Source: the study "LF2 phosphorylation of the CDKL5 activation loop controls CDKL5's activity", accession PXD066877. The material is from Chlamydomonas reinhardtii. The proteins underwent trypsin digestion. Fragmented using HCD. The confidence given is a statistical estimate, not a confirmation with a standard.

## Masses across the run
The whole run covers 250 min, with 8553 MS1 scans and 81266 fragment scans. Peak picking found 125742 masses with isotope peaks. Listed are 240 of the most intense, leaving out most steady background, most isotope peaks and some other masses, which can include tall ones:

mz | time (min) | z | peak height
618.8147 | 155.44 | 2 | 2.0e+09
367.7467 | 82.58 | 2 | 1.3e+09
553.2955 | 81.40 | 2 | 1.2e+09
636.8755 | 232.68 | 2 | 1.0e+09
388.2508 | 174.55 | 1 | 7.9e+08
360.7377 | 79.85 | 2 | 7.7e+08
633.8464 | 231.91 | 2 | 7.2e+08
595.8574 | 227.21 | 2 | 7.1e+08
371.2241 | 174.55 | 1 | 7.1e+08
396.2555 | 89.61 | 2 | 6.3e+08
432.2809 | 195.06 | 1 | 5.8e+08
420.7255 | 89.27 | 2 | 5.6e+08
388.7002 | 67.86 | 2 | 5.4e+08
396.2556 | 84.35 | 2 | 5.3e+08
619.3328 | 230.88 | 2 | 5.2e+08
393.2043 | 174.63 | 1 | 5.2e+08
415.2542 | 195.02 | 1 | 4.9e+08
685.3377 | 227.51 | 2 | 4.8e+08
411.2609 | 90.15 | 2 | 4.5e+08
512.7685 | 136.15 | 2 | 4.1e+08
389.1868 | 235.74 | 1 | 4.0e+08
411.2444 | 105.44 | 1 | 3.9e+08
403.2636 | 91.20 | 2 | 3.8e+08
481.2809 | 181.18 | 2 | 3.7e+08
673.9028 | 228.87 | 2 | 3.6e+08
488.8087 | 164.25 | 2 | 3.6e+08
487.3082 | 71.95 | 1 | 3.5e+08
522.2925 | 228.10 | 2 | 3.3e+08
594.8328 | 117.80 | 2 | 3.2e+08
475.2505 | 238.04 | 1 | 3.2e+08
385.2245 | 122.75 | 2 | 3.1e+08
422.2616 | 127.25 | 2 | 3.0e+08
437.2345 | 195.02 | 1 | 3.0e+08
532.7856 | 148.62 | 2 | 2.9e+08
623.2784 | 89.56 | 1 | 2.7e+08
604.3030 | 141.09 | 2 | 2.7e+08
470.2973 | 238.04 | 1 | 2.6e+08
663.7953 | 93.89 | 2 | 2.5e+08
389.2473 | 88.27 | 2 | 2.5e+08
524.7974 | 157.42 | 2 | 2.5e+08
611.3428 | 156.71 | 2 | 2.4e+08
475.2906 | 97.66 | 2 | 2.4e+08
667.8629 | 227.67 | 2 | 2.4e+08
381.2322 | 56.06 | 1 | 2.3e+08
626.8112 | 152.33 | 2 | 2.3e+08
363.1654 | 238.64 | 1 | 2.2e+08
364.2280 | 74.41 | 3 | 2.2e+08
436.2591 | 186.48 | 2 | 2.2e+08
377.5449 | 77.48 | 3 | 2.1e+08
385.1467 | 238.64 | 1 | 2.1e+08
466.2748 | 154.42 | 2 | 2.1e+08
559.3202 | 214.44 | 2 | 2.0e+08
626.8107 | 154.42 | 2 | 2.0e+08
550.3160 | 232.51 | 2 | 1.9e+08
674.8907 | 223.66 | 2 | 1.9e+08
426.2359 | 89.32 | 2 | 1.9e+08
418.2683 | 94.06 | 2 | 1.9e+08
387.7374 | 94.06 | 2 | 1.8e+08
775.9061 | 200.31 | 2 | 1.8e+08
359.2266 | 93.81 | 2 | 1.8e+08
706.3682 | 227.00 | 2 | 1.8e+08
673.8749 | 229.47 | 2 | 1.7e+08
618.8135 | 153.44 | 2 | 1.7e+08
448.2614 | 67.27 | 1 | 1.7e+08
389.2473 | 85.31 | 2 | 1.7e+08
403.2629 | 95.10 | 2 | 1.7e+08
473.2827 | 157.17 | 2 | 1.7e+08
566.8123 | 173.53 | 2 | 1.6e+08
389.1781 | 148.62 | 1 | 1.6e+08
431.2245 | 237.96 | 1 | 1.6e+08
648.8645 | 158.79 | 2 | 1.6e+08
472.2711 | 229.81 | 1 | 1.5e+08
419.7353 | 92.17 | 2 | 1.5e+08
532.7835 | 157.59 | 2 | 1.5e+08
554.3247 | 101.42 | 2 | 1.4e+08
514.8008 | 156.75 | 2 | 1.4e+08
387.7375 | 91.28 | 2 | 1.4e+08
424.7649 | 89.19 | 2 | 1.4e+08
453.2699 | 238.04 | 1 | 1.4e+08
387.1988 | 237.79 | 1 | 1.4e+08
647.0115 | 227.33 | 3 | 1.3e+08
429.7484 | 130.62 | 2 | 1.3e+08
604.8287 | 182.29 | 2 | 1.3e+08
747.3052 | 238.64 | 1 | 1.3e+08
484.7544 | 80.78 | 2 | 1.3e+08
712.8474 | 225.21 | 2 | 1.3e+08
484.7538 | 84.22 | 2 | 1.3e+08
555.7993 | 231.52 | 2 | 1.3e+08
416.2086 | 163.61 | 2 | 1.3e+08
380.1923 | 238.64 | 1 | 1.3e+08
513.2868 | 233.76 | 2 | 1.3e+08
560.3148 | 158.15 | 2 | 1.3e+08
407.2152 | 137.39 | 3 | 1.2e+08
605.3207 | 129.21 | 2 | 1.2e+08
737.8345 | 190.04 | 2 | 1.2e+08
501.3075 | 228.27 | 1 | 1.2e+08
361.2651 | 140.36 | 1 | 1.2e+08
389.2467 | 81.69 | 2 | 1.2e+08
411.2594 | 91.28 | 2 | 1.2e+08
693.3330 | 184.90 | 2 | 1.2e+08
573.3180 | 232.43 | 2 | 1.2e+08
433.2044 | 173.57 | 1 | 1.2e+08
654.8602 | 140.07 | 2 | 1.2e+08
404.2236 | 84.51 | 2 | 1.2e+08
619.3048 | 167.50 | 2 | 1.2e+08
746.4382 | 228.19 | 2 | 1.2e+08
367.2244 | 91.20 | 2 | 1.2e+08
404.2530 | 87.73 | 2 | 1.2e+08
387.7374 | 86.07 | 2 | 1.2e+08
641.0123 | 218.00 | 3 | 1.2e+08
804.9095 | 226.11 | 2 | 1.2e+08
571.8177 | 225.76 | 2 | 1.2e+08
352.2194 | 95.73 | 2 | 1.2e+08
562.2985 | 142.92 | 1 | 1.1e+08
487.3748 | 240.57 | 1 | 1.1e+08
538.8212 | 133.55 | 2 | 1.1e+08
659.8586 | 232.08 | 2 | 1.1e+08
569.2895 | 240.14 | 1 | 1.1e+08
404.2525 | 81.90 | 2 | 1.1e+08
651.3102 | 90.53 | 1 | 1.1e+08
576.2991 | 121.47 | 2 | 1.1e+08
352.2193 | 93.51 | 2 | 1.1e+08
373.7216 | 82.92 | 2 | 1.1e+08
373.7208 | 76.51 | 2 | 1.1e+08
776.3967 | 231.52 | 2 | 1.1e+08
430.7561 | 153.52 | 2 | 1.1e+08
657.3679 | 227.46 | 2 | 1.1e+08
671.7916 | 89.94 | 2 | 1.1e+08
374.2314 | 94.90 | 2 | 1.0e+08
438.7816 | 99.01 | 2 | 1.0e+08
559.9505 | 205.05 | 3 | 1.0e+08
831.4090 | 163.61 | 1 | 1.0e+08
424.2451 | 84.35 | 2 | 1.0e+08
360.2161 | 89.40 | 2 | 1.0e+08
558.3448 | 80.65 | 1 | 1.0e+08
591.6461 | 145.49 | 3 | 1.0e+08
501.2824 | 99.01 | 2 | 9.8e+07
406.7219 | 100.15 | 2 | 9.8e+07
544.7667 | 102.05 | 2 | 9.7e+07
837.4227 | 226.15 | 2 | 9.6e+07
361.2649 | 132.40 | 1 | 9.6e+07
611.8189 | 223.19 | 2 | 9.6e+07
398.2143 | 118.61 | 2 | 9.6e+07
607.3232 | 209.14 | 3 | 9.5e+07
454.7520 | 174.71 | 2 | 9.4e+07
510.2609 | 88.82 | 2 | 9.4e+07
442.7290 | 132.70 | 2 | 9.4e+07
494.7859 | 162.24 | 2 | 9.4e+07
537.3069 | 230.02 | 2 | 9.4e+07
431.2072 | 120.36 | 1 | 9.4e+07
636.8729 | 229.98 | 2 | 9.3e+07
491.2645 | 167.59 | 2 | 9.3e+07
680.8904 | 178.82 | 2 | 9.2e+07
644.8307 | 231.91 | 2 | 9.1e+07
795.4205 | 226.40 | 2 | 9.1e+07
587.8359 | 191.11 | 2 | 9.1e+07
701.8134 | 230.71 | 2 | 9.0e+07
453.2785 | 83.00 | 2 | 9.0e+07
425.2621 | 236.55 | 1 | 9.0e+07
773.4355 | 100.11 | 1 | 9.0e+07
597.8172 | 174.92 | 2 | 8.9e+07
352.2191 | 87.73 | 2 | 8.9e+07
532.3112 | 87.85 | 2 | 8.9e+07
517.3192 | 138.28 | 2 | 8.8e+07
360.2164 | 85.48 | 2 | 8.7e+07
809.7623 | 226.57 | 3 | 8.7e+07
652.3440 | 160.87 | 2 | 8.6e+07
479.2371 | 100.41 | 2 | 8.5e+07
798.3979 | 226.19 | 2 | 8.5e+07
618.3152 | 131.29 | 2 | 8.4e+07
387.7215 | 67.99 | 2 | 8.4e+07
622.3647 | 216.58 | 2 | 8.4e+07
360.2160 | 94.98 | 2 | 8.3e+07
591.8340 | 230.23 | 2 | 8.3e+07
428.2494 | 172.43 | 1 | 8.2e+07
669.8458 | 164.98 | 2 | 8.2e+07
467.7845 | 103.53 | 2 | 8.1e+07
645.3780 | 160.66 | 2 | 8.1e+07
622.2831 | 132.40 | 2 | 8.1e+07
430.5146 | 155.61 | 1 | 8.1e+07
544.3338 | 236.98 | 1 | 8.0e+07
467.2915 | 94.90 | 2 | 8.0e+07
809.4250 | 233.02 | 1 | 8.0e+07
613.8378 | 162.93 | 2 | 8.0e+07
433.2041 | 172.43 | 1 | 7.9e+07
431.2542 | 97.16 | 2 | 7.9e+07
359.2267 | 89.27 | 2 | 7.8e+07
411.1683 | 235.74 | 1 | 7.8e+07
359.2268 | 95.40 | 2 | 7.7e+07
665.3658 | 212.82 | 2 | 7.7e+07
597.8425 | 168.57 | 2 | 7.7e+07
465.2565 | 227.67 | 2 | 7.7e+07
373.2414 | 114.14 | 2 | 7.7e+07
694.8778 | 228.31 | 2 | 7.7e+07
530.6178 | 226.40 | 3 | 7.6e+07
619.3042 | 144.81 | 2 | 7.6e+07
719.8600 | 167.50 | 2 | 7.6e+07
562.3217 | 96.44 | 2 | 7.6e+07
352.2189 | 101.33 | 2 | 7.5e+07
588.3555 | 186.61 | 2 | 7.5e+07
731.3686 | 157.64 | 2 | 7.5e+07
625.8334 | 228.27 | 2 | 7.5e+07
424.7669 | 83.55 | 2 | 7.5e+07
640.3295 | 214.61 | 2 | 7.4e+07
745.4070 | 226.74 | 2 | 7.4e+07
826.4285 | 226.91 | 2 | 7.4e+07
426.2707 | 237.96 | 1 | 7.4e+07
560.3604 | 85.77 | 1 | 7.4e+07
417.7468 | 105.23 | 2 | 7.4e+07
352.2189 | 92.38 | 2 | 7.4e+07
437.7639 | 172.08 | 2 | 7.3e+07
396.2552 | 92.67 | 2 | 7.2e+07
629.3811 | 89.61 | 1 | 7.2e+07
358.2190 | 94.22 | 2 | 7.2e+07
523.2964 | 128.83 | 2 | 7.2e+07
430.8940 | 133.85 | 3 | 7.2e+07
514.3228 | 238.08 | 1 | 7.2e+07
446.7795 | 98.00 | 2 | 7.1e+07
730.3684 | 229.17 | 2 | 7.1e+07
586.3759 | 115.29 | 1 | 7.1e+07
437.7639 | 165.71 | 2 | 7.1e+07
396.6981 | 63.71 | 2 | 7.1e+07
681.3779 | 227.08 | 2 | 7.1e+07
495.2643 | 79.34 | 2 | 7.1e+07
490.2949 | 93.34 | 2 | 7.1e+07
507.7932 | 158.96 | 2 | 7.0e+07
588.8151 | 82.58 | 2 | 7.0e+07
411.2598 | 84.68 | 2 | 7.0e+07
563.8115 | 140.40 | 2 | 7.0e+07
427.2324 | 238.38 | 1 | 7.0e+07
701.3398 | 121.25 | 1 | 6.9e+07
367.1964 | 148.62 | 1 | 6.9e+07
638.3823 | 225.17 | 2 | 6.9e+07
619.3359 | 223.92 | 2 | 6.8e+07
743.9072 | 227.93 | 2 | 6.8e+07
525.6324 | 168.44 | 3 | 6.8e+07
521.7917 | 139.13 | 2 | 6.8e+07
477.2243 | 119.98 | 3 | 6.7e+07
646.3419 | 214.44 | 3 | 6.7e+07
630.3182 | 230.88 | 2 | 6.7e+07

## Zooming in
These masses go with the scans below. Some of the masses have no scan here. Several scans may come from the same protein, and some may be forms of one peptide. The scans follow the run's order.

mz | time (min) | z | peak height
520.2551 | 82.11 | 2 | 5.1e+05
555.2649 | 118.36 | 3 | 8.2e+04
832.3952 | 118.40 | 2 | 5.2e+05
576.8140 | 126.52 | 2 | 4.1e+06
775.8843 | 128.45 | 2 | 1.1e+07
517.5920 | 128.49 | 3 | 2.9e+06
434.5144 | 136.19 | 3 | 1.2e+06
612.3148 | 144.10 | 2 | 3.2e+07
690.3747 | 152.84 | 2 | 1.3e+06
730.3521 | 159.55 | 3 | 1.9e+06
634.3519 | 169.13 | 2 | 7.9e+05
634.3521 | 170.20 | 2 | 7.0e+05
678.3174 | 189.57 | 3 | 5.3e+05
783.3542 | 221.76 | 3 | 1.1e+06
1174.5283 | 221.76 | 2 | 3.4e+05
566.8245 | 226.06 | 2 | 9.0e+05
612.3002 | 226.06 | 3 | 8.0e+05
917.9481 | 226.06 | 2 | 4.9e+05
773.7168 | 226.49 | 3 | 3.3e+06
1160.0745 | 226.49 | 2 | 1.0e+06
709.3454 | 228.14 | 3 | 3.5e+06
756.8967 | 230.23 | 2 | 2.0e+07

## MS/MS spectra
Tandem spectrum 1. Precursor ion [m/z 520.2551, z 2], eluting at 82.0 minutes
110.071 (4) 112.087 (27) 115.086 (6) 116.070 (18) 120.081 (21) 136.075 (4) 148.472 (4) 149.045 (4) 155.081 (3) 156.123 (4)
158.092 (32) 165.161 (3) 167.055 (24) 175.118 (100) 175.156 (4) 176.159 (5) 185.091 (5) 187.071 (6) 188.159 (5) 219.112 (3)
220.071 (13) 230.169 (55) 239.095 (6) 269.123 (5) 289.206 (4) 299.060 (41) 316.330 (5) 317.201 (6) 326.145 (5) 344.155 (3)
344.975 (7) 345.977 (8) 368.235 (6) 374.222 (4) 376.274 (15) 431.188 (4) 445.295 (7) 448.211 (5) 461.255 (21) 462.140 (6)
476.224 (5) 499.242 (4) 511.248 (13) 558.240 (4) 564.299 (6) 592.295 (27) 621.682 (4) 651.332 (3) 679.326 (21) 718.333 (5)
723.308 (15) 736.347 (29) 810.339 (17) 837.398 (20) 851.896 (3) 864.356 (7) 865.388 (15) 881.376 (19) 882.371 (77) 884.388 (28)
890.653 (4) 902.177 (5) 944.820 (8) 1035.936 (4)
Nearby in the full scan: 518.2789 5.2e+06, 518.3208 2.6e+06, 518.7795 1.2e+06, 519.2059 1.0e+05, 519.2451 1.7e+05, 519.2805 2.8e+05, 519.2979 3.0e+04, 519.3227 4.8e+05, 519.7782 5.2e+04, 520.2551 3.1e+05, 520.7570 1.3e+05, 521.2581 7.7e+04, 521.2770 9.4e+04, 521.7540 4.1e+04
Interpreted peaks: y1+ +R (175.118); y4+ +SGE (448.211); y7+ +GSM (723.308); b1+ +(+229.16)-S (317.201); b2+ +G (374.222); b3+ +S (461.255); b4+ +M (592.295); b5+ +S (679.326); b6+ +G (736.347); b7+ +E (865.388); y1-NH3+ (158.092); y3-NH3+ (344.155); y4-NH3+ (431.188); b6-H2O+ (718.333); a1+ (289.206); a4+ (564.299); a5+ (651.332); a7+ (837.398); parent-H2O++ (511.248); R-NH3 immonium (112.087); intact tag (230.169)
Rank 1: (+229.16)-SGSMSGER
Probability correct: 90%

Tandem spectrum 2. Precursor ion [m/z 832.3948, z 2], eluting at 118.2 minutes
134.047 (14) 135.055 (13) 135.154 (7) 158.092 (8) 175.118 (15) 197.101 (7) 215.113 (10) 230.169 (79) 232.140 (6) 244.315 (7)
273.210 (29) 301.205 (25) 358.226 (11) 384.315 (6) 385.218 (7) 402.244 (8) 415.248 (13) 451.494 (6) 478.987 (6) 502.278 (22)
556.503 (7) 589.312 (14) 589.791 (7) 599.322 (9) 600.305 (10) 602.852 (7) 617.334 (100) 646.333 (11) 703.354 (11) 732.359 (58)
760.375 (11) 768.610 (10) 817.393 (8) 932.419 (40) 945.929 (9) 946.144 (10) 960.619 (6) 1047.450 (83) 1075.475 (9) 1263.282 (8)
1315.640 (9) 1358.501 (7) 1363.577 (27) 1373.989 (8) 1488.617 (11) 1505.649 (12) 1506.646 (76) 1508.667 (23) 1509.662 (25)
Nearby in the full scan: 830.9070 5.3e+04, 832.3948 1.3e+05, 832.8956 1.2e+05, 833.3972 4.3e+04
Interpreted peaks: y1+ +R (175.118); y2+ +G (232.140); y4+ +GL (402.244); y6+ +QS (617.334); y7+ +D (732.359); y12+ (1075.475); y16+ (1363.577); b1+ +(+229.16)-A (301.205); b2+ +G (358.226); b3+ +G (415.248); b4+ +S (502.278); b5+ +S (589.312); b6+ +G (646.333); b7+ +G (703.354); b8+ +G (760.375); b9+ +G (817.393); b10+ +D (932.419); b11+ +D (1047.450); y1-NH3+ (158.092); y2-NH3+ (215.113); y4-NH3+ (385.218); y6-H2O+ (599.322); y6-NH3+ (600.305); a1+ (273.210); intact tag (230.169)
Rank 1: (+229.16)-AGGSSGGGGDDQSGLGR
Probability correct: 99%

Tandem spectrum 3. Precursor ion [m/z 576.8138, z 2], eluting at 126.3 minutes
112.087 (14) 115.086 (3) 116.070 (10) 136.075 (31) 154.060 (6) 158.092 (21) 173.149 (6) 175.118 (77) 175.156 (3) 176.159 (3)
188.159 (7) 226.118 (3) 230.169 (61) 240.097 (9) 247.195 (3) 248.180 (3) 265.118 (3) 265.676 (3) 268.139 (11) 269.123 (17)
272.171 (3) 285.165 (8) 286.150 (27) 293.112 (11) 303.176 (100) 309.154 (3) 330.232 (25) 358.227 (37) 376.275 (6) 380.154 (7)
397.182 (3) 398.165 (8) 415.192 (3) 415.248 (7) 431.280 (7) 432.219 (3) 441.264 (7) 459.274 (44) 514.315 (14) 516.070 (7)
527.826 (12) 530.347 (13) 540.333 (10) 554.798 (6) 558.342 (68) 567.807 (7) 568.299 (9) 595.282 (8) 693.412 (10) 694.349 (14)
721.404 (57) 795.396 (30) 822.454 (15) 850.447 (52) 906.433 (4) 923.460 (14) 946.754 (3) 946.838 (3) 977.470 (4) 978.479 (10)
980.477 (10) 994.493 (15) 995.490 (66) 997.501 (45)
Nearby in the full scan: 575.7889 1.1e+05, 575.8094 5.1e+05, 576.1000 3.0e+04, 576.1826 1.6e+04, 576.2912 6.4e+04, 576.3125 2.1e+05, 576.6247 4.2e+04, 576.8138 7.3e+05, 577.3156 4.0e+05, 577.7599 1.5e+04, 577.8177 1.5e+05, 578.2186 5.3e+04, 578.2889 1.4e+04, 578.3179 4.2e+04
Interpreted peaks: y1+ +R (175.118); y2+ +Q (303.176); y3+ +E (432.219); y4+ +Y (595.282); y5+ +V (694.349); y6+ +T (795.396); b1+ +(+229.16)-Q (358.227); b2+ +T (459.274); b3+ +V (558.342); b4+ +Y (721.404); b5+ +E (850.447); y1-NH3+ (158.092); y2-H2O+ (285.165); y2-NH3+ (286.150); y3-NH3+ (415.192); b2-H2O+ (441.264); b3-H2O+ (540.333); a1+ (330.232); a2+ (431.280); a3+ (530.347); a4+ (693.412); a5+ (822.454); parent-H2O++ (567.807); parent-NH3++ (568.299); internal YE-CO (265.118); internal YE (293.112); R-NH3 immonium (112.087); Y immonium (136.075); intact tag (230.169)
Rank 1: (+229.16)-QTVYEQR
Probability correct: 99%

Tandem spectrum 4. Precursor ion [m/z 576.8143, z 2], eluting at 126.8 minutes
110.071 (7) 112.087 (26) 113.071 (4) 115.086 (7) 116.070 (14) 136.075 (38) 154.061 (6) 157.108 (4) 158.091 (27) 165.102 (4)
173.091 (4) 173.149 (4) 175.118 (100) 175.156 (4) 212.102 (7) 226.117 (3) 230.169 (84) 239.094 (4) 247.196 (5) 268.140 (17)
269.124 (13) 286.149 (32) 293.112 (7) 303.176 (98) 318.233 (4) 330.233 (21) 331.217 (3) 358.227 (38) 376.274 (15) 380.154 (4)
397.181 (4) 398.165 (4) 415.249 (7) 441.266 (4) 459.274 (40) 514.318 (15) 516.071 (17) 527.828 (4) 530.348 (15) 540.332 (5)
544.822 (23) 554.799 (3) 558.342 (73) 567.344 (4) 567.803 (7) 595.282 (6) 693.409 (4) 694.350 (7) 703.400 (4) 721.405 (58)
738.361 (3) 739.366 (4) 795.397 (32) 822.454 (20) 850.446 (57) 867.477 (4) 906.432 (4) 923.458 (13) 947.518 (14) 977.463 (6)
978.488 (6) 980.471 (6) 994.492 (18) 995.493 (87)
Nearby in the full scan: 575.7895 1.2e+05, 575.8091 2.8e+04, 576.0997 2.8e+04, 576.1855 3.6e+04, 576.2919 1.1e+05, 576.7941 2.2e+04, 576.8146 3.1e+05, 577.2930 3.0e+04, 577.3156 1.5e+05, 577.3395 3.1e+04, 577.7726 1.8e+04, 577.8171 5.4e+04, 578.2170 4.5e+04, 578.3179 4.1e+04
Same precursor as scan 3. Shared peaks include scan 3's b3+, b4+, b5+, y1+, y2+, y4+, y5+ and y6+.
Interpreted peaks: y1+ +R (175.118); y2+ +Q (303.176); y4+ +YE (595.282); y5+ +V (694.350); y6+ +T (795.397); b1+ +(+229.16)-Q (358.227); b2+ +T (459.274); b3+ +V (558.342); b4+ +Y (721.405); b5+ +E (850.446); y1-H2O+ (157.108); y1-NH3+ (158.091); y2-NH3+ (286.149); b2-H2O+ (441.266); b3-H2O+ (540.332); b4-H2O+ (703.400); a1+ (330.233); a3+ (530.348); a4+ (693.409); a5+ (822.454); parent-H2O++ (567.803); internal YE (293.112); R-NH3 immonium (112.087); Y immonium (136.075); intact tag (230.169)
Rank 1: (+229.16)-QTVYEQR
Probability correct: 99%

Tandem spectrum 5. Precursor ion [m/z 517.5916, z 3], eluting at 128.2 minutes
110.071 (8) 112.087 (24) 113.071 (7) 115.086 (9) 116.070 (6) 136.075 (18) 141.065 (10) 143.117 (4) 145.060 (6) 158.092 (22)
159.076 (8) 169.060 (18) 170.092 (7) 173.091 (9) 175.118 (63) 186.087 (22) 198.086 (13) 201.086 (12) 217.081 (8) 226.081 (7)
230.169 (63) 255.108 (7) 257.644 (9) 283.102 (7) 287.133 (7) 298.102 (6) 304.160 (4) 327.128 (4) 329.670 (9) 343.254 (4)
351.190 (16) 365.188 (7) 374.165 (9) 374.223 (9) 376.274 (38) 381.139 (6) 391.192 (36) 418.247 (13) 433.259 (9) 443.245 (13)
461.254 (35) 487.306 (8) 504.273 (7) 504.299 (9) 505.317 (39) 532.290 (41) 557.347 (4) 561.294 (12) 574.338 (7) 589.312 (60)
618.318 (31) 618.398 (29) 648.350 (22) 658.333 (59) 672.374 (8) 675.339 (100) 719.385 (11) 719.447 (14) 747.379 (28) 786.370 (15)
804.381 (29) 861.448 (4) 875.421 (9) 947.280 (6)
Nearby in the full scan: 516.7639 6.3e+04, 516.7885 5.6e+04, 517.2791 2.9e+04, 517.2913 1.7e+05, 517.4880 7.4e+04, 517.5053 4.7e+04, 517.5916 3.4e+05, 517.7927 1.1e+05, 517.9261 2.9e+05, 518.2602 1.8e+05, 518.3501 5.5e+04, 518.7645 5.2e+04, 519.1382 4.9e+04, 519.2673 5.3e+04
Interpreted peaks: y1+ +R (175.118); y2+ +E (304.160); y3+ +S (391.192); y4+ +L (504.273); y5+ +G (561.294); y6+ +G (618.318); y7+ +G (675.339); y8+ +E (804.381); y9+ +A (875.421); b2+ +(+229.16)-GS (374.223); b3+ +S (461.254); b4+ +A (532.290); b5+ +G (589.312); b7+ +SA (747.379); y1-NH3+ (158.092); y2-NH3+ (287.133); y3-NH3+ (374.165); y8-H2O+ (786.370); b3-H2O+ (443.245); b6-H2O+ (658.333); a3+ (433.259); a4+ (504.299); a7+ (719.385); internal SA-H2O (141.065); internal GS (145.060); internal SA (159.076); internal AE-CO (173.091); internal AE (201.086); internal SE (217.081); R-NH3 immonium (112.087); intact tag (230.169)
Rank 1: (+229.16)-GSSAGSAEGGGLSER
Probability correct: 99%

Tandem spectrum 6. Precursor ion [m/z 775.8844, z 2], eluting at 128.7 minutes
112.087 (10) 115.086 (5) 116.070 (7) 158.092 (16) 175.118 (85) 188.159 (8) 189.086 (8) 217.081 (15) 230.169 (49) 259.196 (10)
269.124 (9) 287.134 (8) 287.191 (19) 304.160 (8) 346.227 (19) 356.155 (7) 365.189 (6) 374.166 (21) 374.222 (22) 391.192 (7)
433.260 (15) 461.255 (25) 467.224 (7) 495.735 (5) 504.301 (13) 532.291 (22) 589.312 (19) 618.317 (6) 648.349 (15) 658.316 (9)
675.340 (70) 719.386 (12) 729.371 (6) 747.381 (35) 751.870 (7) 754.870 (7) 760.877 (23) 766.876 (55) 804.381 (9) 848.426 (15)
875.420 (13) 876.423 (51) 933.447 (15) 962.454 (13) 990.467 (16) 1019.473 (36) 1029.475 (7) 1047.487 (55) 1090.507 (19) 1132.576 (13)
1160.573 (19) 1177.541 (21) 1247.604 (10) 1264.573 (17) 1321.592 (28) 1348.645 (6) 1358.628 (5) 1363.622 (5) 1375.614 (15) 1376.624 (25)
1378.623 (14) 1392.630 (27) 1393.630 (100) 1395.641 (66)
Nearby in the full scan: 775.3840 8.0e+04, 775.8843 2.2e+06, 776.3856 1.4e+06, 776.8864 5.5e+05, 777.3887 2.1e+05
Same neutral mass as scan 5, at another charge and at about the same time. Recurring here: that scan's b7+, y1+, y2+, y3+, y6+, y7+, y8+ and y9+.
Interpreted peaks: y1+ +R (175.118); y2+ +E (304.160); y3+ +S (391.192); y6+ +GGL (618.317); y7+ +G (675.340); y8+ +E (804.381); y9+ +A (875.420); y10+ +S (962.454); y11+ +G (1019.473); y12+ +A (1090.507); y13+ +S (1177.541); y14+ +S (1264.573); b1+ +(+229.16)-G (287.191); b2+ +S (374.222); b3+ +S (461.255); b4+ +A (532.291); b5+ +G (589.312); b7+ +SA (747.381); b8+ +E (876.423); b9+ +G (933.447); b10+ +G (990.467); b11+ +G (1047.487); b12+ +L (1160.573); b13+ +S (1247.604); y1-NH3+ (158.092); y2-NH3+ (287.134); y3-NH3+ (374.166); y7-NH3+ (658.316); b7-H2O+ (729.371); b11-H2O+ (1029.475); b14-H2O+ (1358.628); a1+ (259.196); a2+ (346.227); a3+ (433.260); a7+ (719.386); a8+ (848.426); a12+ (1132.576); parent-H2O++ (766.876); internal SE-CO (189.086); internal SE (217.081); R-NH3 immonium (112.087); intact tag (230.169)
Rank 1: (+229.16)-GSSAGSAEGGGLSER
Probability correct: 99%

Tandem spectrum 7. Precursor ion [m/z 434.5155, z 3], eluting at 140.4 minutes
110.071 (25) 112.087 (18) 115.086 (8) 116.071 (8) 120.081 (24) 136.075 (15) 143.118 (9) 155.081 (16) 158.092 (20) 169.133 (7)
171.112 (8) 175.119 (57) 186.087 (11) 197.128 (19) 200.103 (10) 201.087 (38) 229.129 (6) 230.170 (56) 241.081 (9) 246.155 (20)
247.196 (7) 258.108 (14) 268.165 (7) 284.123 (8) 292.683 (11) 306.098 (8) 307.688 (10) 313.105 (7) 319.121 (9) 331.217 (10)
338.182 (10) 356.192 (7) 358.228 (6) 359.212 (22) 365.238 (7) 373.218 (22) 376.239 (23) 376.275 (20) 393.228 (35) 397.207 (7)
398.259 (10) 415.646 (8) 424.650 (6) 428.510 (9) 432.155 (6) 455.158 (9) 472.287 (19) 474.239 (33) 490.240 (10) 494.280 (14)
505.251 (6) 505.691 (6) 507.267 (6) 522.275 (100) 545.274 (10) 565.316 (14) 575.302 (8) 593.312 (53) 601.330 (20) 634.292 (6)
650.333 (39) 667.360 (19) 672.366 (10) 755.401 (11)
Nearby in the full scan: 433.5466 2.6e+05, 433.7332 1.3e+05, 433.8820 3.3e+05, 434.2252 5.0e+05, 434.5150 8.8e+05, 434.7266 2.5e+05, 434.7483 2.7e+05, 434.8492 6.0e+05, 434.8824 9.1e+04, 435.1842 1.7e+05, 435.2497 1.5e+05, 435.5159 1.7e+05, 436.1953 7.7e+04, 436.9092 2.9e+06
Interpreted peaks: no ion series assigned
Rank 1: not identified

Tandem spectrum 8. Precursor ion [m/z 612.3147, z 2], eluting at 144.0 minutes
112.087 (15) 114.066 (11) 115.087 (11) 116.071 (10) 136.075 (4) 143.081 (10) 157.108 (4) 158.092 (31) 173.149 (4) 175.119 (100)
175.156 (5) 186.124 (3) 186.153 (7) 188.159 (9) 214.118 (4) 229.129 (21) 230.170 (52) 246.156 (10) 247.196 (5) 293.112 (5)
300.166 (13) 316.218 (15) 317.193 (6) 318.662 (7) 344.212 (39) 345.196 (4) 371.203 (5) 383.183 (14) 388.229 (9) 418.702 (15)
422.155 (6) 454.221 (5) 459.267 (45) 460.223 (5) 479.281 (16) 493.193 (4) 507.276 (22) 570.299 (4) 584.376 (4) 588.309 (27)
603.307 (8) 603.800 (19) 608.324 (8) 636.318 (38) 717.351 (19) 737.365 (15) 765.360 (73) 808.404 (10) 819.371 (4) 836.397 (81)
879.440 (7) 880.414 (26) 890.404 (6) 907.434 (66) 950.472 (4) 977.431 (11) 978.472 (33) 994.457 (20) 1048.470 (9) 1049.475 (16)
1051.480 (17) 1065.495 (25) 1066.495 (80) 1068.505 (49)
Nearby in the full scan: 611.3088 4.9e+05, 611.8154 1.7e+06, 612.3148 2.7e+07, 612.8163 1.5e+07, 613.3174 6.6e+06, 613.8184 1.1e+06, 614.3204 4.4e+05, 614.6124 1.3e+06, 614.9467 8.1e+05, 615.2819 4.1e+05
Interpreted peaks: y1+ +R (175.119); y2+ +A (246.156); y3+ +A (317.193); y4+ +A (388.229); y5+ +A (459.267); y6+ +E (588.309); y7+ +E (717.351); y8+ +Y (880.414); b1+ +(+229.16)-N (344.212); b2+ +Y (507.276); b3+ +E (636.318); b4+ +E (765.360); b5+ +A (836.397); b6+ +A (907.434); b7+ +A (978.472); y1-H2O+ (157.108); y1-NH3+ (158.092); y2-NH3+ (229.129); y3-NH3+ (300.166); y4-NH3+ (371.203); y6-H2O+ (570.299); b5-NH3+ (819.371); b6-NH3+ (890.404); a1+ (316.218); a2+ (479.281); a3+ (608.324); a4+ (737.365); a5+ (808.404); a6+ (879.440); a7+ (950.472); parent-H2O++ (603.307); parent-NH3++ (603.800); internal AA-CO (115.087); internal AA (143.081); internal AAA (214.118); internal YE (293.112); internal YEE (422.155); internal YEEA (493.193); R-NH3 immonium (112.087); Y immonium (136.075); intact tag (230.170)
Rank 1: (+229.16)-NYEEAAAAR
Probability correct: 99%

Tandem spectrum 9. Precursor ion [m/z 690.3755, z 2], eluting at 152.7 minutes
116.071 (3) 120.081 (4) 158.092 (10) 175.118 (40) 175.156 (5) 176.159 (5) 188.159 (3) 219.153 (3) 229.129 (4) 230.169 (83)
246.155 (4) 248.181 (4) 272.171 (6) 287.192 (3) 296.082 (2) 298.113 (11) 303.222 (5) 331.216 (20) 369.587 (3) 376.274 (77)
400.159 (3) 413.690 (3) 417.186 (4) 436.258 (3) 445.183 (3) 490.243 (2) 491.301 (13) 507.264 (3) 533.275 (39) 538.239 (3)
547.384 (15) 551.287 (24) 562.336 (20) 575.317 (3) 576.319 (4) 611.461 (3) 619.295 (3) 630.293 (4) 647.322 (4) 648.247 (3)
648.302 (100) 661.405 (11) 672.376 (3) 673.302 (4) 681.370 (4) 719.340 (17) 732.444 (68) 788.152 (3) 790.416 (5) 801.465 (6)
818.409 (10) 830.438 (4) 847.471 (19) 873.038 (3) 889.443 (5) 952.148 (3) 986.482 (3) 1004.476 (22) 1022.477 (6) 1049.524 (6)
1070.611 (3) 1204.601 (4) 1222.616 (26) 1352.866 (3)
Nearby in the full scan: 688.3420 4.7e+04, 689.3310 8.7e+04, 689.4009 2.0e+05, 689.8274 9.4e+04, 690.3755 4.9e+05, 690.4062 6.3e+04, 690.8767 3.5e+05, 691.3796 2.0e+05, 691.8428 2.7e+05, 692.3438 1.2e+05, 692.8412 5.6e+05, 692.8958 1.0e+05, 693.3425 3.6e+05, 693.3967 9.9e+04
Interpreted peaks: no ion series assigned
Rank 1: no peptide assigned
Some peaks fit a peptide that may have been co-isolated: (+229.16)-TSDNAVADK(+229.16) (2+), giving y1+ (376.274); y2+ (491.301); b3+ (533.275); y3+ (562.336); b4+ (647.322); y4+ (661.405); y5+ (732.444)

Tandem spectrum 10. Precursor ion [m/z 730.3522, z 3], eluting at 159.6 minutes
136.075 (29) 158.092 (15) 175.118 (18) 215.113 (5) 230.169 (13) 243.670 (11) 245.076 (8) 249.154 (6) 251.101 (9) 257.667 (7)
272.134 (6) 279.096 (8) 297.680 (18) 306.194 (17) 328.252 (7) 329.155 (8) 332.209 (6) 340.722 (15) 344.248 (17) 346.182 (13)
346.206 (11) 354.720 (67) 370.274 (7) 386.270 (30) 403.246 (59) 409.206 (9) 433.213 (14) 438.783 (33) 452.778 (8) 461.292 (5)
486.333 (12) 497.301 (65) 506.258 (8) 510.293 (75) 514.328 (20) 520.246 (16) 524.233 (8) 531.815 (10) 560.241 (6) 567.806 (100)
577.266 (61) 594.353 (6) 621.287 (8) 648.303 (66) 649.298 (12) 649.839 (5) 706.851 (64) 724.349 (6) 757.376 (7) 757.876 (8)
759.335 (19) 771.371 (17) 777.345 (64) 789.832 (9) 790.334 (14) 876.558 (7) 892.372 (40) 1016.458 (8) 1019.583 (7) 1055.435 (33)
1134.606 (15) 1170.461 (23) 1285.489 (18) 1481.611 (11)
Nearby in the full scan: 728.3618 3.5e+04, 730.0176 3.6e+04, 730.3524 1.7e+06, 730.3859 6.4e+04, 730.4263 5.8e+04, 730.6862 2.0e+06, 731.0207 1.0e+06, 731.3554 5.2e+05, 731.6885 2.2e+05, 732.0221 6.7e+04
Interpreted peaks: y1+ +R (175.118); y4+ +GGG (346.182); y5+ +S (433.213); y6+ +S (520.246); y7+ +G (577.266); y8+ +A (648.303); y9+ +E (777.345); y10+ +D (892.372); y11+ +Y (1055.435); y12+ +D (1170.461); y13+ +D (1285.489); y15+ +PV (1481.611); y16++ +P (789.832); b1+ +(+229.16)-R (386.270); b2+ +Q (514.328); b2++ (257.667); b3++ +P (306.194); b4++ +P (354.720); b5++ +P (403.246); b6++ +V (452.778); b7+ +D (1019.583); b7++ (510.293); b8+ +D (1134.606); b8++ (567.806); b10++ +YD (706.851); b11++ +E (771.371); y1-NH3+ (158.092); y2-NH3+ (215.113); y3-NH3+ (272.134); y4-NH3+ (329.155); y7-NH3+ (560.241); y9-H2O+ (759.335); b2-NH3+ (497.301); b2-NH3++ (249.154); b3-NH3+ (594.353); b3-NH3++ (297.680); b4-NH3++ (346.206); a2+ (486.333); parent-H2O+++ (724.349); internal DE (245.076); internal DY-CO (251.101); internal DY (279.096); internal PPVD (409.206); internal PPPVD (506.258); internal PPVDD (524.233); internal PPPVDD (621.287); Y immonium (136.075); intact tag (230.169); y16++ isotope (790.334)
Rank 1: (+229.16)-RQPPPVDDYDEAGSSGGGR
Probability correct: 99%

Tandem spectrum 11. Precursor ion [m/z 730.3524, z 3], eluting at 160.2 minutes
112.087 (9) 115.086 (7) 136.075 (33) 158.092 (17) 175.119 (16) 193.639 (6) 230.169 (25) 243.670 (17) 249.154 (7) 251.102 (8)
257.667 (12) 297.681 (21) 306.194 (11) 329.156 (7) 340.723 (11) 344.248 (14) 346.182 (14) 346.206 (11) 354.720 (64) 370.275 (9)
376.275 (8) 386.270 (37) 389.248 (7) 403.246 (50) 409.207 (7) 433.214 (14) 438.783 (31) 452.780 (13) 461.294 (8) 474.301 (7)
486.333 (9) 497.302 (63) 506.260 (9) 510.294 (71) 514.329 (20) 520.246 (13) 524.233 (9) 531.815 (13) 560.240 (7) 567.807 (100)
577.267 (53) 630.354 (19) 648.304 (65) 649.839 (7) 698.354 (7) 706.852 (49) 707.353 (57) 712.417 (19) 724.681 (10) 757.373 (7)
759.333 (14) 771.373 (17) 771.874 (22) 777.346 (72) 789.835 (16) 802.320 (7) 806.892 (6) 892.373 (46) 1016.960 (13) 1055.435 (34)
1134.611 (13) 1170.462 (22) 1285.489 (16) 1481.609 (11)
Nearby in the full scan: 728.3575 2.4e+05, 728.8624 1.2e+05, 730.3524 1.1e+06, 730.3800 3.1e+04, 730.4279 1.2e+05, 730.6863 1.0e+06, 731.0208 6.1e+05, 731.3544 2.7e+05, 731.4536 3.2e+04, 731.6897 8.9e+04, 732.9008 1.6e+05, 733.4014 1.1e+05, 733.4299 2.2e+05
Same precursor as scan 10. Shared peaks include that scan's y8+, y9+, y10+, y11+, y12+, y13+, y15+ and y16++.
Interpreted peaks: y1+ +R (175.119); y4+ +GGG (346.182); y5+ +S (433.214); y6+ +S (520.246); y7+ +G (577.267); y8+ +A (648.304); y9+ +E (777.346); y10+ +D (892.373); y11+ +Y (1055.435); y12+ +D (1170.462); y13+ +D (1285.489); y15+ +PV (1481.609); y16++ +P (789.835); b1+ +(+229.16)-R (386.270); b1++ (193.639); b2+ +Q (514.329); b2++ (257.667); b3++ +P (306.194); b4++ +P (354.720); b5++ +P (403.246); b6++ +V (452.780); b7++ +D (510.294); b8+ +D (1134.611); b8++ (567.807); b10++ +YD (706.852); b11++ +E (771.373); b12++ +A (806.892); y1-NH3+ (158.092); y4-NH3+ (329.156); y7-NH3+ (560.240); y9-H2O+ (759.333); b2-NH3+ (497.302); b2-NH3++ (249.154); b3-NH3++ (297.681); b4-NH3++ (346.206); a2+ (486.333); parent-NH3+++ (724.681); internal PPVD (409.207); internal PPPVD (506.260); internal PPVDD (524.233); R-NH3 immonium (112.087); Y immonium (136.075); intact tag (230.169); b10++ isotope (707.353); b11++ isotope (771.874)
Rank 1: (+229.16)-RQPPPVDDYDEAGSSGGGR
Probability correct: 99%

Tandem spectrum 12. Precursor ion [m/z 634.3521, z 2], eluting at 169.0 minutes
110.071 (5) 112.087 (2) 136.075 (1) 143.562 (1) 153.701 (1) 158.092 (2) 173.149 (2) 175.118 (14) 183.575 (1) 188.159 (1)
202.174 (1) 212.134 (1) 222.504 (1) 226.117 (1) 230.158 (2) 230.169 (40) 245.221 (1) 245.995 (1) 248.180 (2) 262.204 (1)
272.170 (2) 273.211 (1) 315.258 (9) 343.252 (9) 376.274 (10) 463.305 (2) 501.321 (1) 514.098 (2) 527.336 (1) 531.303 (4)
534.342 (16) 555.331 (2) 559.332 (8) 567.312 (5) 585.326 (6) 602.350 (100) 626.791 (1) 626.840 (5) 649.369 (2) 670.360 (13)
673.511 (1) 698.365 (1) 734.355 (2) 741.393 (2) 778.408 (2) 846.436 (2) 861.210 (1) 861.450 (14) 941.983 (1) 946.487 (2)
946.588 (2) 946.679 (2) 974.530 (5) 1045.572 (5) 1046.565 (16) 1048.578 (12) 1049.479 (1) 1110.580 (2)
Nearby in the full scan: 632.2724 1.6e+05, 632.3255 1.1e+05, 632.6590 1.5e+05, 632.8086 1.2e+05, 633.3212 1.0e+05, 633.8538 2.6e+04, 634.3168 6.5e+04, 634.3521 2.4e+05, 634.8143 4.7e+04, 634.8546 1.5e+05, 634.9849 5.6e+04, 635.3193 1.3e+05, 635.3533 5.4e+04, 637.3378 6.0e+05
Interpreted peaks: y1+ +K(+229.16) (376.274); y2+ +S (463.305); y3+ +A (534.342); y4+ +D (649.369); y5+ +E (778.408); b1+ +(+229.16)-L (343.252); b4+ +M(+15.99)ED (734.355); y6-CH4SO+ (861.450); b3-CH4SO+ (555.331); b4-CH4SO+ (670.360); b5-CH4SO+ (741.393); a1+ (315.258); parent-CH4SO++ (602.350); intact tag (230.169)
Rank 1: (+229.16)-LM(+15.99)EDASK(+229.16)
Probability correct: 90%

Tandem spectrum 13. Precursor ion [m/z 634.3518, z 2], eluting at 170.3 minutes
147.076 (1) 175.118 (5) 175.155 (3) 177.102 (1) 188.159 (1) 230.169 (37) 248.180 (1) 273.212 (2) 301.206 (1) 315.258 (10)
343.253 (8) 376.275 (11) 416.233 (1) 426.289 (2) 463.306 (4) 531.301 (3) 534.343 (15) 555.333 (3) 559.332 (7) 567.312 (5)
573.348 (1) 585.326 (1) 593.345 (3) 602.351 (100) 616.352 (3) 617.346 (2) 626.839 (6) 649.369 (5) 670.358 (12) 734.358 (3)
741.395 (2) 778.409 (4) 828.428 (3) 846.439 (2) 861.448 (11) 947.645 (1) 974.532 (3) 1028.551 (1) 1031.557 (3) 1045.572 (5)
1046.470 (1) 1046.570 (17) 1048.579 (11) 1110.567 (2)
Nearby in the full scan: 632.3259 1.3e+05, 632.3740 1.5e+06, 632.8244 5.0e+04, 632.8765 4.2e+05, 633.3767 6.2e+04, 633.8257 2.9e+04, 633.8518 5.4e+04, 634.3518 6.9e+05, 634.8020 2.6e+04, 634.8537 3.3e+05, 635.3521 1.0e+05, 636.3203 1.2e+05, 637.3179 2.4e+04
The same precursor as scan 12. Recurring here: that scan's b1+, b4+, y1+, y2+, y3+, y4+ and y5+.
Interpreted peaks: y1+ +K(+229.16) (376.275); y2+ +S (463.306); y3+ +A (534.343); y4+ +D (649.369); y5+ +E (778.409); b1+ +(+229.16)-L (343.253); b4+ +M(+15.99)ED (734.358); y6-CH4SO+ (861.448); b2-CH4SO+ (426.289); b3-CH4SO+ (555.333); b4-CH4SO+ (670.358); b5-CH4SO+ (741.395); b6-CH4SO+ (828.428); a1+ (315.258); parent-CH4SO++ (602.351); intact tag (230.169)
Rank 1: (+229.16)-LM(+15.99)EDASK(+229.16)
Probability correct: 95%

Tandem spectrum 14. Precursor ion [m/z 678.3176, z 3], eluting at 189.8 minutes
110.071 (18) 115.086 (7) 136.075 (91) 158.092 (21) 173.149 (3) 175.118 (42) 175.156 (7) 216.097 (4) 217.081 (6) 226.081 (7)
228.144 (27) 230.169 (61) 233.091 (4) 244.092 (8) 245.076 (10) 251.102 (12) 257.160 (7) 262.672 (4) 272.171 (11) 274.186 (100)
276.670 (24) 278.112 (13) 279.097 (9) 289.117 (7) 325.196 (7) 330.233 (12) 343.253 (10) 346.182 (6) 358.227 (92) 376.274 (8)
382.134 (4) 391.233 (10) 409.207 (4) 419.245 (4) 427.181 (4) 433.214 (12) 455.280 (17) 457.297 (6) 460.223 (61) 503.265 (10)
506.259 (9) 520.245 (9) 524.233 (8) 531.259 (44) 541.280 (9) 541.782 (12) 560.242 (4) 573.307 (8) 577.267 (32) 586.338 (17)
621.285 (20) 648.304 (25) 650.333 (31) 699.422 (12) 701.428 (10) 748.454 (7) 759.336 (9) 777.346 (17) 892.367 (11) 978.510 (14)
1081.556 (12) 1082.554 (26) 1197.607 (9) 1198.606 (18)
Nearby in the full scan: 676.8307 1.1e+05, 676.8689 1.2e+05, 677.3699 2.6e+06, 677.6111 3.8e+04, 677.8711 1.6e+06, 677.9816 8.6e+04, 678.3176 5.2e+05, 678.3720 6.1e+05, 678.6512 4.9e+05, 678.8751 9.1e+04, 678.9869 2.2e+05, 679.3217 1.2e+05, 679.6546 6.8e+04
Against scan 10, the neutral mass is about 156.10 Da lighter. Shared peaks include scan 10's y1+, y4+, y5+, y6+, y7+, y8+, y9+ and y10+. Moved by the same mass: that scan's b2+ to 358.227 (b1+ here), b8+ to 978.510 (b7+ here).
Interpreted peaks: y1+ +R (175.118); y4+ +GGG (346.182); y5+ +S (433.214); y6+ +S (520.245); y7+ +G (577.267); y8+ +A (648.304); y9+ +E (777.346); y10+ +D (892.367); b1+ +(+229.16)-Q (358.227); b2+ +P (455.280); b5+ +PPV (748.454); b7+ +DD (978.510); y1-NH3+ (158.092); y7-NH3+ (560.242); y9-H2O+ (759.336); a1+ (330.233); internal AGS (216.097); internal PPPV (391.233); internal PPVD (409.207); internal PVDD (427.181); internal PPPVD (506.259); internal PPVDD (524.233); internal PPPVDD (621.285); Y immonium (136.075); intact tag (230.169)
Rank 1: (+229.16)-QPPPVDDYDEAGSSGGGR
Probability correct: 99%

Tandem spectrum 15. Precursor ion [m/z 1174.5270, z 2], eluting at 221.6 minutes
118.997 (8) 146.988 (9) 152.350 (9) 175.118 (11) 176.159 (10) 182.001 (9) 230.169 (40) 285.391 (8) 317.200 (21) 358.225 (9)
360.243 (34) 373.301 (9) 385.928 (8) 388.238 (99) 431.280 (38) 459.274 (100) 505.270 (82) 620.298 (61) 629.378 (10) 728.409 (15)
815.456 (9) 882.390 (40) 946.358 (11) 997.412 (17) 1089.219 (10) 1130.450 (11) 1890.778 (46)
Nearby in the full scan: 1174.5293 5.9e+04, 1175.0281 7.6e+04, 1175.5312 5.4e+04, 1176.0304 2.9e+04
Interpreted peaks: y1+ +R (175.118); y5+ (505.270); y6+ +D (620.298); y8+ +FD (882.390); y9+ +D (997.412); b1+ +(+229.16)-S (317.200); b2+ +A (388.238); b3+ +A (459.274); b6+ +PTA (728.409); a2+ (360.243); a3+ (431.280); intact tag (230.169)
Rank 1: (+229.16)-SAAPTASGGGYSDDFDDAATSR
Probability correct: 90%

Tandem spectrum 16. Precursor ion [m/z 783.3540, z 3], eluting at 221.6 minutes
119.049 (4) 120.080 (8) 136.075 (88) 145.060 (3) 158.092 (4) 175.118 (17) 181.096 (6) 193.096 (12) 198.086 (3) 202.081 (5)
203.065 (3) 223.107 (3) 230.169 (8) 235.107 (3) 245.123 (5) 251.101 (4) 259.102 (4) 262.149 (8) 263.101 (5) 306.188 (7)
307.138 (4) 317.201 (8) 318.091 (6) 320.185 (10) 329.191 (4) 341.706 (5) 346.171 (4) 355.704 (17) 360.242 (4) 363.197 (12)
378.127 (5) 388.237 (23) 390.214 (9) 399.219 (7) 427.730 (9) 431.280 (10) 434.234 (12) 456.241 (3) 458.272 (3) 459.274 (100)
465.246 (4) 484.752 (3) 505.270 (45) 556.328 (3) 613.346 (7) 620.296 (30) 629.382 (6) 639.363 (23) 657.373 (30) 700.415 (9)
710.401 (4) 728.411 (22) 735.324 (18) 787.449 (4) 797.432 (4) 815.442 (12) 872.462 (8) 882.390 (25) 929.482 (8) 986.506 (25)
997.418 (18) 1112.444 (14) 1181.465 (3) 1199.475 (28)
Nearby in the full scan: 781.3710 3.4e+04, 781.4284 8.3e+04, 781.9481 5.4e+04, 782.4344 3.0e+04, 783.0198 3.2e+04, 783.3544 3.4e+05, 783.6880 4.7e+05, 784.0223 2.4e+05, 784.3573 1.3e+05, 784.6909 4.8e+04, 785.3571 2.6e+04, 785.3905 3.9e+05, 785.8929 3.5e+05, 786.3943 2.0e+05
Same neutral mass as scan 15, in a different charge state and at about the same time. Shared peaks include that scan's b2+, b3+, b6+, y1+, y5+, y6+, y8+ and y9+.
Interpreted peaks: y1+ +R (175.118); y2+ +S (262.149); y3+ +T (363.197); y4+ +A (434.234); y5+ +A (505.270); y6+ +D (620.296); y7+ +D (735.324); y8+ +F (882.390); y9+ +D (997.418); y10+ +D (1112.444); y11+ +S (1199.475); b1+ +(+229.16)-S (317.201); b2+ +A (388.237); b3+ +A (459.274); b4+ +P (556.328); b5+ +T (657.373); b6+ +A (728.411); b7+ +S (815.442); b8+ +G (872.462); b9+ +G (929.482); b10+ +G (986.506); y1-NH3+ (158.092); y2-NH3+ (245.123); y3-NH3+ (346.171); y11-H2O+ (1181.465); b5-H2O+ (639.363); b6-H2O+ (710.401); b7-H2O+ (797.432); a2+ (360.242); a3+ (431.280); a5+ (629.382); a6+ (700.415); a7+ (787.449); internal SG (145.060); internal SGG (202.081); internal SD (203.065); internal YS-CO (223.107); internal DF-CO (235.107); internal YS (251.101); internal SGGG (259.102); internal DF (263.101); internal SDD (318.091); internal DDF (378.127); F immonium (120.080); Y immonium (136.075); intact tag (230.169)
Rank 1: (+229.16)-SAAPTASGGGYSDDFDDAATSR
Probability correct: 99%

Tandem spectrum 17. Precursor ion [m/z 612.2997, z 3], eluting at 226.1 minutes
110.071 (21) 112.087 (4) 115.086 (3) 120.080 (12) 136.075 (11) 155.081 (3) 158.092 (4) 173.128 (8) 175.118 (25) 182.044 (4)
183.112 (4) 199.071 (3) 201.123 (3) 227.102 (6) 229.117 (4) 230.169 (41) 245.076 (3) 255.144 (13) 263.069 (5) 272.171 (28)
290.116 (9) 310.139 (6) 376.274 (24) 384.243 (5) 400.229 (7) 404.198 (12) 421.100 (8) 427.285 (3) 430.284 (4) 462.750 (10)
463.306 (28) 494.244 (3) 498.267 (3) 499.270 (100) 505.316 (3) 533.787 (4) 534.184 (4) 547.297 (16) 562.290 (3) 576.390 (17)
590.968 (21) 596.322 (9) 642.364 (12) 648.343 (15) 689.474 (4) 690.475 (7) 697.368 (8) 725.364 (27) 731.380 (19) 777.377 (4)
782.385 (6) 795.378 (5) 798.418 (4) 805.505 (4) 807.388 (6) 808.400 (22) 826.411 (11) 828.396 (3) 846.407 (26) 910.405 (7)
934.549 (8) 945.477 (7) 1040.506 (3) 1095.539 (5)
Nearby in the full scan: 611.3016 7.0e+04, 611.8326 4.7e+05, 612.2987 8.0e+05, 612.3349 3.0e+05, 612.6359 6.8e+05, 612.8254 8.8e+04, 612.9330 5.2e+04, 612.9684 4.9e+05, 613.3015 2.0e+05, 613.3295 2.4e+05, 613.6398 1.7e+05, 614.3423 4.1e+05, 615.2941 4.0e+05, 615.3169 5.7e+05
Interpreted peaks: y1+ +R (175.118); y2+ +P (272.171); y3+ +Q (400.229); y4+ +F (547.297); y5+ +T (648.343); y6+ +M(+15.99) (795.378); y7+ +D (910.405); b2+ +(+229.16)-PG (384.243); b3+ +D (499.270); b4+ +P (596.322); b5+ +E (725.364); b6+ +T (826.411); b8+ +VD (1040.506); y1-NH3+ (158.092); y2-NH3+ (255.144); y6-CH4SO+ (731.380); y7-CH4SO+ (846.407); y8-CH4SO+ (945.477); b6-H2O+ (808.400); a5+ (697.368); a6+ (798.418); parent-CH4SO+++ (590.968); internal TV-CO (173.128); internal TV-H2O (183.112); internal TV (201.123); internal PE (227.102); internal DM(+15.99) (263.069); R-NH3 immonium (112.087); F immonium (120.080); intact tag (230.169)
Rank 1: (+229.16)-PGDPETVDM(+15.99)TFQPR
Probability correct: 99%

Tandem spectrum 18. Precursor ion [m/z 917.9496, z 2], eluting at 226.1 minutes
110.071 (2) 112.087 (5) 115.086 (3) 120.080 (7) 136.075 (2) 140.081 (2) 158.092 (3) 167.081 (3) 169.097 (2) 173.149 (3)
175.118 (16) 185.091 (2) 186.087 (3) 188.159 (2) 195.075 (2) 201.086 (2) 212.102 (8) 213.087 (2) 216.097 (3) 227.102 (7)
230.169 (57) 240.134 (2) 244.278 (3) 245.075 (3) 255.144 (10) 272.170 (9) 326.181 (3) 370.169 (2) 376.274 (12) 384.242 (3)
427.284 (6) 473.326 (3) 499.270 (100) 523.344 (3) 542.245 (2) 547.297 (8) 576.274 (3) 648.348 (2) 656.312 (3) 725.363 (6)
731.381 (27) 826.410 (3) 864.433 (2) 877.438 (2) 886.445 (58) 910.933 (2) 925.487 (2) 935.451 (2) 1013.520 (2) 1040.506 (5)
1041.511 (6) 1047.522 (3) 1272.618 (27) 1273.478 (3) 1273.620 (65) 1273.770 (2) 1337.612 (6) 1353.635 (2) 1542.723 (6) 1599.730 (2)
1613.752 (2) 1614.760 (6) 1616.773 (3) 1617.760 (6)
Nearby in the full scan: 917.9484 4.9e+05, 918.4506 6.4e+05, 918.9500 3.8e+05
Same neutral mass as scan 17, in a different charge state and at about the same time. Recurring here: scan 17's b3+, b5+, b6+, b8+, y1+, y2+, y4+ and y5+.
Interpreted peaks: y1+ +R (175.118); y2+ +P (272.170); y4+ +FQ (547.297); y5+ +T (648.348); b2+ +(+229.16)-PG (384.242); b3+ +D (499.270); b5+ +PE (725.363); b6+ +T (826.410); b7+ +V (925.487); b8+ +D (1040.506); y1-NH3+ (158.092); y2-NH3+ (255.144); y6-CH4SO+ (731.381); y11-CH4SO+ (1272.618); internal PETVD (542.245); R-NH3 immonium (112.087); F immonium (120.080); intact tag (230.169); b8+ isotope (1041.511)
Rank 1: (+229.16)-PGDPETVDM(+15.99)TFQPR
Probability correct: 99%

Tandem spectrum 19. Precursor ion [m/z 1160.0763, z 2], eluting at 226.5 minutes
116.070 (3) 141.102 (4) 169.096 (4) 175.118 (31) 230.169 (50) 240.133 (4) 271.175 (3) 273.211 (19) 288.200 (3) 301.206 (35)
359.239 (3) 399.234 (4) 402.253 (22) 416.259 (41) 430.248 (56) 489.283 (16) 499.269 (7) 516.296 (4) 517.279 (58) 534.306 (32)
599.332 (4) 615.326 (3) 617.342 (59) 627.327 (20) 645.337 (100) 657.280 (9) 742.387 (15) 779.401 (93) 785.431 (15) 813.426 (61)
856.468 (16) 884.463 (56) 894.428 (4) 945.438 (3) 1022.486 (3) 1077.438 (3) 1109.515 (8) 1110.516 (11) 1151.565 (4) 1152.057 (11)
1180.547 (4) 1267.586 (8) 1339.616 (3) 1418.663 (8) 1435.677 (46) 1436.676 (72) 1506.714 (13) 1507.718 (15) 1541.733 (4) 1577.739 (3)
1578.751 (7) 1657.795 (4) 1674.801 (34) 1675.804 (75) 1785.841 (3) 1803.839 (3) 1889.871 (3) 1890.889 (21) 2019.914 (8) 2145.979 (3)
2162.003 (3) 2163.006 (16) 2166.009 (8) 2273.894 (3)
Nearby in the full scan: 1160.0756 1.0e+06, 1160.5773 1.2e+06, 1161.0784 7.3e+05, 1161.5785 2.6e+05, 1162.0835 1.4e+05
Interpreted peaks: y1+ +R (175.118); y2+ +I (288.200); y3+ +A (359.239); y4+ +G (416.259); y7+ +SFE (779.401); y8+ +D (894.428); y10+ +GA (1022.486); y11+ +S (1109.515); y12+ +A (1180.547); y13+ +S (1267.586); y15+ +PA (1435.677); y16+ +A (1506.714); y17+ +A (1577.739); y18+ +P (1674.801); b1+ +(+229.16)-A (301.206); b2+ +E (430.248); b3+ +S (517.279); b4+ +Q (645.337); b5+ +P (742.387); b6+ +A (813.426); b7+ +A (884.463); y2-NH3+ (271.175); y4-NH3+ (399.234); y19-NH3+ (1785.841); b3-H2O+ (499.269); b4-H2O+ (627.327); a1+ (273.211); a2+ (402.253); a3+ (489.283); a4+ (617.342); a6+ (785.431); a7+ (856.468); parent-NH3++ (1151.565); internal PA-CO (141.102); internal PA (169.096); internal PAA (240.133); intact tag (230.169); y11+ isotope (1110.516); parent-NH3++ isotope (1152.057); y15+ isotope (1436.676); y16+ isotope (1507.718)
Rank 1: (+229.16)-AESQPAAPASASGADSFEGAIR
Probability correct: 99%

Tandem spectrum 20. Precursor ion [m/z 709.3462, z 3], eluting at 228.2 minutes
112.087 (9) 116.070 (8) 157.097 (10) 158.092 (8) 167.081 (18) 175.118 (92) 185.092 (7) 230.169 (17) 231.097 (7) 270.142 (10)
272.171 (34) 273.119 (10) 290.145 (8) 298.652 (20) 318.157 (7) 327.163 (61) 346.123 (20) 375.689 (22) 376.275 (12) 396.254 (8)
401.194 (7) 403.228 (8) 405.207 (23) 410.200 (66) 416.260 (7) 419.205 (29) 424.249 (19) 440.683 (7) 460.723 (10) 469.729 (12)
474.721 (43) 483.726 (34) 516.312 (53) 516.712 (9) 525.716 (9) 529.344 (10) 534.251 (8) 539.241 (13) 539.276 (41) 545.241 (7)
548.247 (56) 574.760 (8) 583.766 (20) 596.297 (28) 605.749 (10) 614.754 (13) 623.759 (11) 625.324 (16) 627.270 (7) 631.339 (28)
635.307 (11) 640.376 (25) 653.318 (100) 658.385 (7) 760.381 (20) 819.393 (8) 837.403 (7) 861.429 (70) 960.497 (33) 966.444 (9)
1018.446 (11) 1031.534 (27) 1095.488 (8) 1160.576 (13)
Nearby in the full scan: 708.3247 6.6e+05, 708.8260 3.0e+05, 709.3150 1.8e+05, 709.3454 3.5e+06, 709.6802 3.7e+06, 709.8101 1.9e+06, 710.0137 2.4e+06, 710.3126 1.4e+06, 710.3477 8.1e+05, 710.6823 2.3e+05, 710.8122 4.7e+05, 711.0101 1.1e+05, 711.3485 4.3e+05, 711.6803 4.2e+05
Interpreted peaks: y1+ +R (175.118); y2+ +D (290.145); y3+ +L (403.228); y4+ +L (516.312); y5+ +D (631.339); y6+ +E (760.381); y7+ +T (861.429); y8+ +V (960.497); y9+ +A (1031.534); y10+ +E (1160.576); b2+ +(+229.16)-GH (424.249); b3+ +D (539.276); b3++ (270.142); b4+ +G (596.297); b4++ (298.652); b5+ +G (653.318); b5++ (327.163); b6++ +P (375.689); b7+ +S (837.403); b7++ (419.205); b8+ +E (966.444); b8++ (483.726); b9+ +E (1095.488); b9++ (548.247); b10++ +A (583.766); y1-NH3+ (158.092); y2-NH3+ (273.119); b5-H2O+ (635.307); b5-H2O++ (318.157); b7-H2O+ (819.393); b7-H2O++ (410.200); b8-H2O++ (474.721); b9-H2O++ (539.241); b10-H2O++ (574.760); a2+ (396.254); a5+ (625.324); internal PS-CO (157.097); internal PS-H2O (167.081); internal PS (185.092); internal TE (231.097); internal SEE (346.123); R-NH3 immonium (112.087); intact tag (230.169)
Rank 1: (+229.16)-GHDGGPSEEAVTEDLLDR
Probability correct: 99%

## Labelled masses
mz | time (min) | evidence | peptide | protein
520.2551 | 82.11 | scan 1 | (+229.16)-SGSMSGER | VWFA domain-containing protein (A0A2K3D393)
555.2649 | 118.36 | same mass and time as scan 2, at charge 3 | (+229.16)-AGGSSGGGGDDQSGLGR | VWFA domain-containing protein (A0A2K3D393)
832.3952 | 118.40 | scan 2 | (+229.16)-AGGSSGGGGDDQSGLGR | VWFA domain-containing protein (A0A2K3D393)
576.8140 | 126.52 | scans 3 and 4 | (+229.16)-QTVYEQR | SAM domain-containing protein (A0A2K3E531)
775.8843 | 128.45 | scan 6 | (+229.16)-GSSAGSAEGGGLSER | SAM domain-containing protein (A0A2K3E531)
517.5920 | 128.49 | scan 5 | (+229.16)-GSSAGSAEGGGLSER | SAM domain-containing protein (A0A2K3E531)
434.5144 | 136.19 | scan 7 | no label | -
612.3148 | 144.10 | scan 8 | (+229.16)-NYEEAAAAR | SAM domain-containing protein (A0A2K3E531)
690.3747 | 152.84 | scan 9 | no label | -
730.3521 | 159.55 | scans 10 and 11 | (+229.16)-RQPPPVDDYDEAGSSGGGR | SAM domain-containing protein (A0A2K3E531)
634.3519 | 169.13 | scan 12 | (+229.16)-LM(+15.99)EDASK(+229.16) | SAM domain-containing protein (A0A2K3E531)
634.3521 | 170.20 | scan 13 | (+229.16)-LM(+15.99)EDASK(+229.16) | SAM domain-containing protein (A0A2K3E531)
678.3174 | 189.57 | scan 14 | (+229.16)-QPPPVDDYDEAGSSGGGR | SAM domain-containing protein (A0A2K3E531)
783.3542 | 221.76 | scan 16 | (+229.16)-SAAPTASGGGYSDDFDDAATSR | SAM domain-containing protein (A0A2K3E531)
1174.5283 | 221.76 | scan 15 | (+229.16)-SAAPTASGGGYSDDFDDAATSR | SAM domain-containing protein (A0A2K3E531)
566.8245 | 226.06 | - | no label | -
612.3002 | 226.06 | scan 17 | (+229.16)-PGDPETVDM(+15.99)TFQPR | SAM domain-containing protein (A0A2K3E531)
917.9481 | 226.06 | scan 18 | (+229.16)-PGDPETVDM(+15.99)TFQPR | SAM domain-containing protein (A0A2K3E531)
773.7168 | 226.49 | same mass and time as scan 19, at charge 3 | (+229.16)-AESQPAAPASASGADSFEGAIR | SAM domain-containing protein (A0A2K3E531)
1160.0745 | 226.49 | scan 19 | (+229.16)-AESQPAAPASASGADSFEGAIR | SAM domain-containing protein (A0A2K3E531)
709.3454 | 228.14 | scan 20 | (+229.16)-GHDGGPSEEAVTEDLLDR | SAM domain-containing protein (A0A2K3E531)
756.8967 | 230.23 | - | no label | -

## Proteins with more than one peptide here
- Scans 1 and 2: 2 peptides of VWFA domain-containing protein (CHLRE_12g500550v5, A0A2K3D393). These scans cover residues 183-199 and 344-351 of its 838 residues.
- Scans 3, 4, 5, 6, 8, 10, 11, 12, 13, 14, 15, 16, 17, 18, 19 and 20: 10 peptides of SAM domain-containing protein (CHLRE_01g004550v5, A0A2K3E531). These scans cover residues 449-470, 558-579, 593-611, 707-715, 786-792, 879-892, 1081-1098, 1197-1211 and 1267-1273 of its 1306 residues.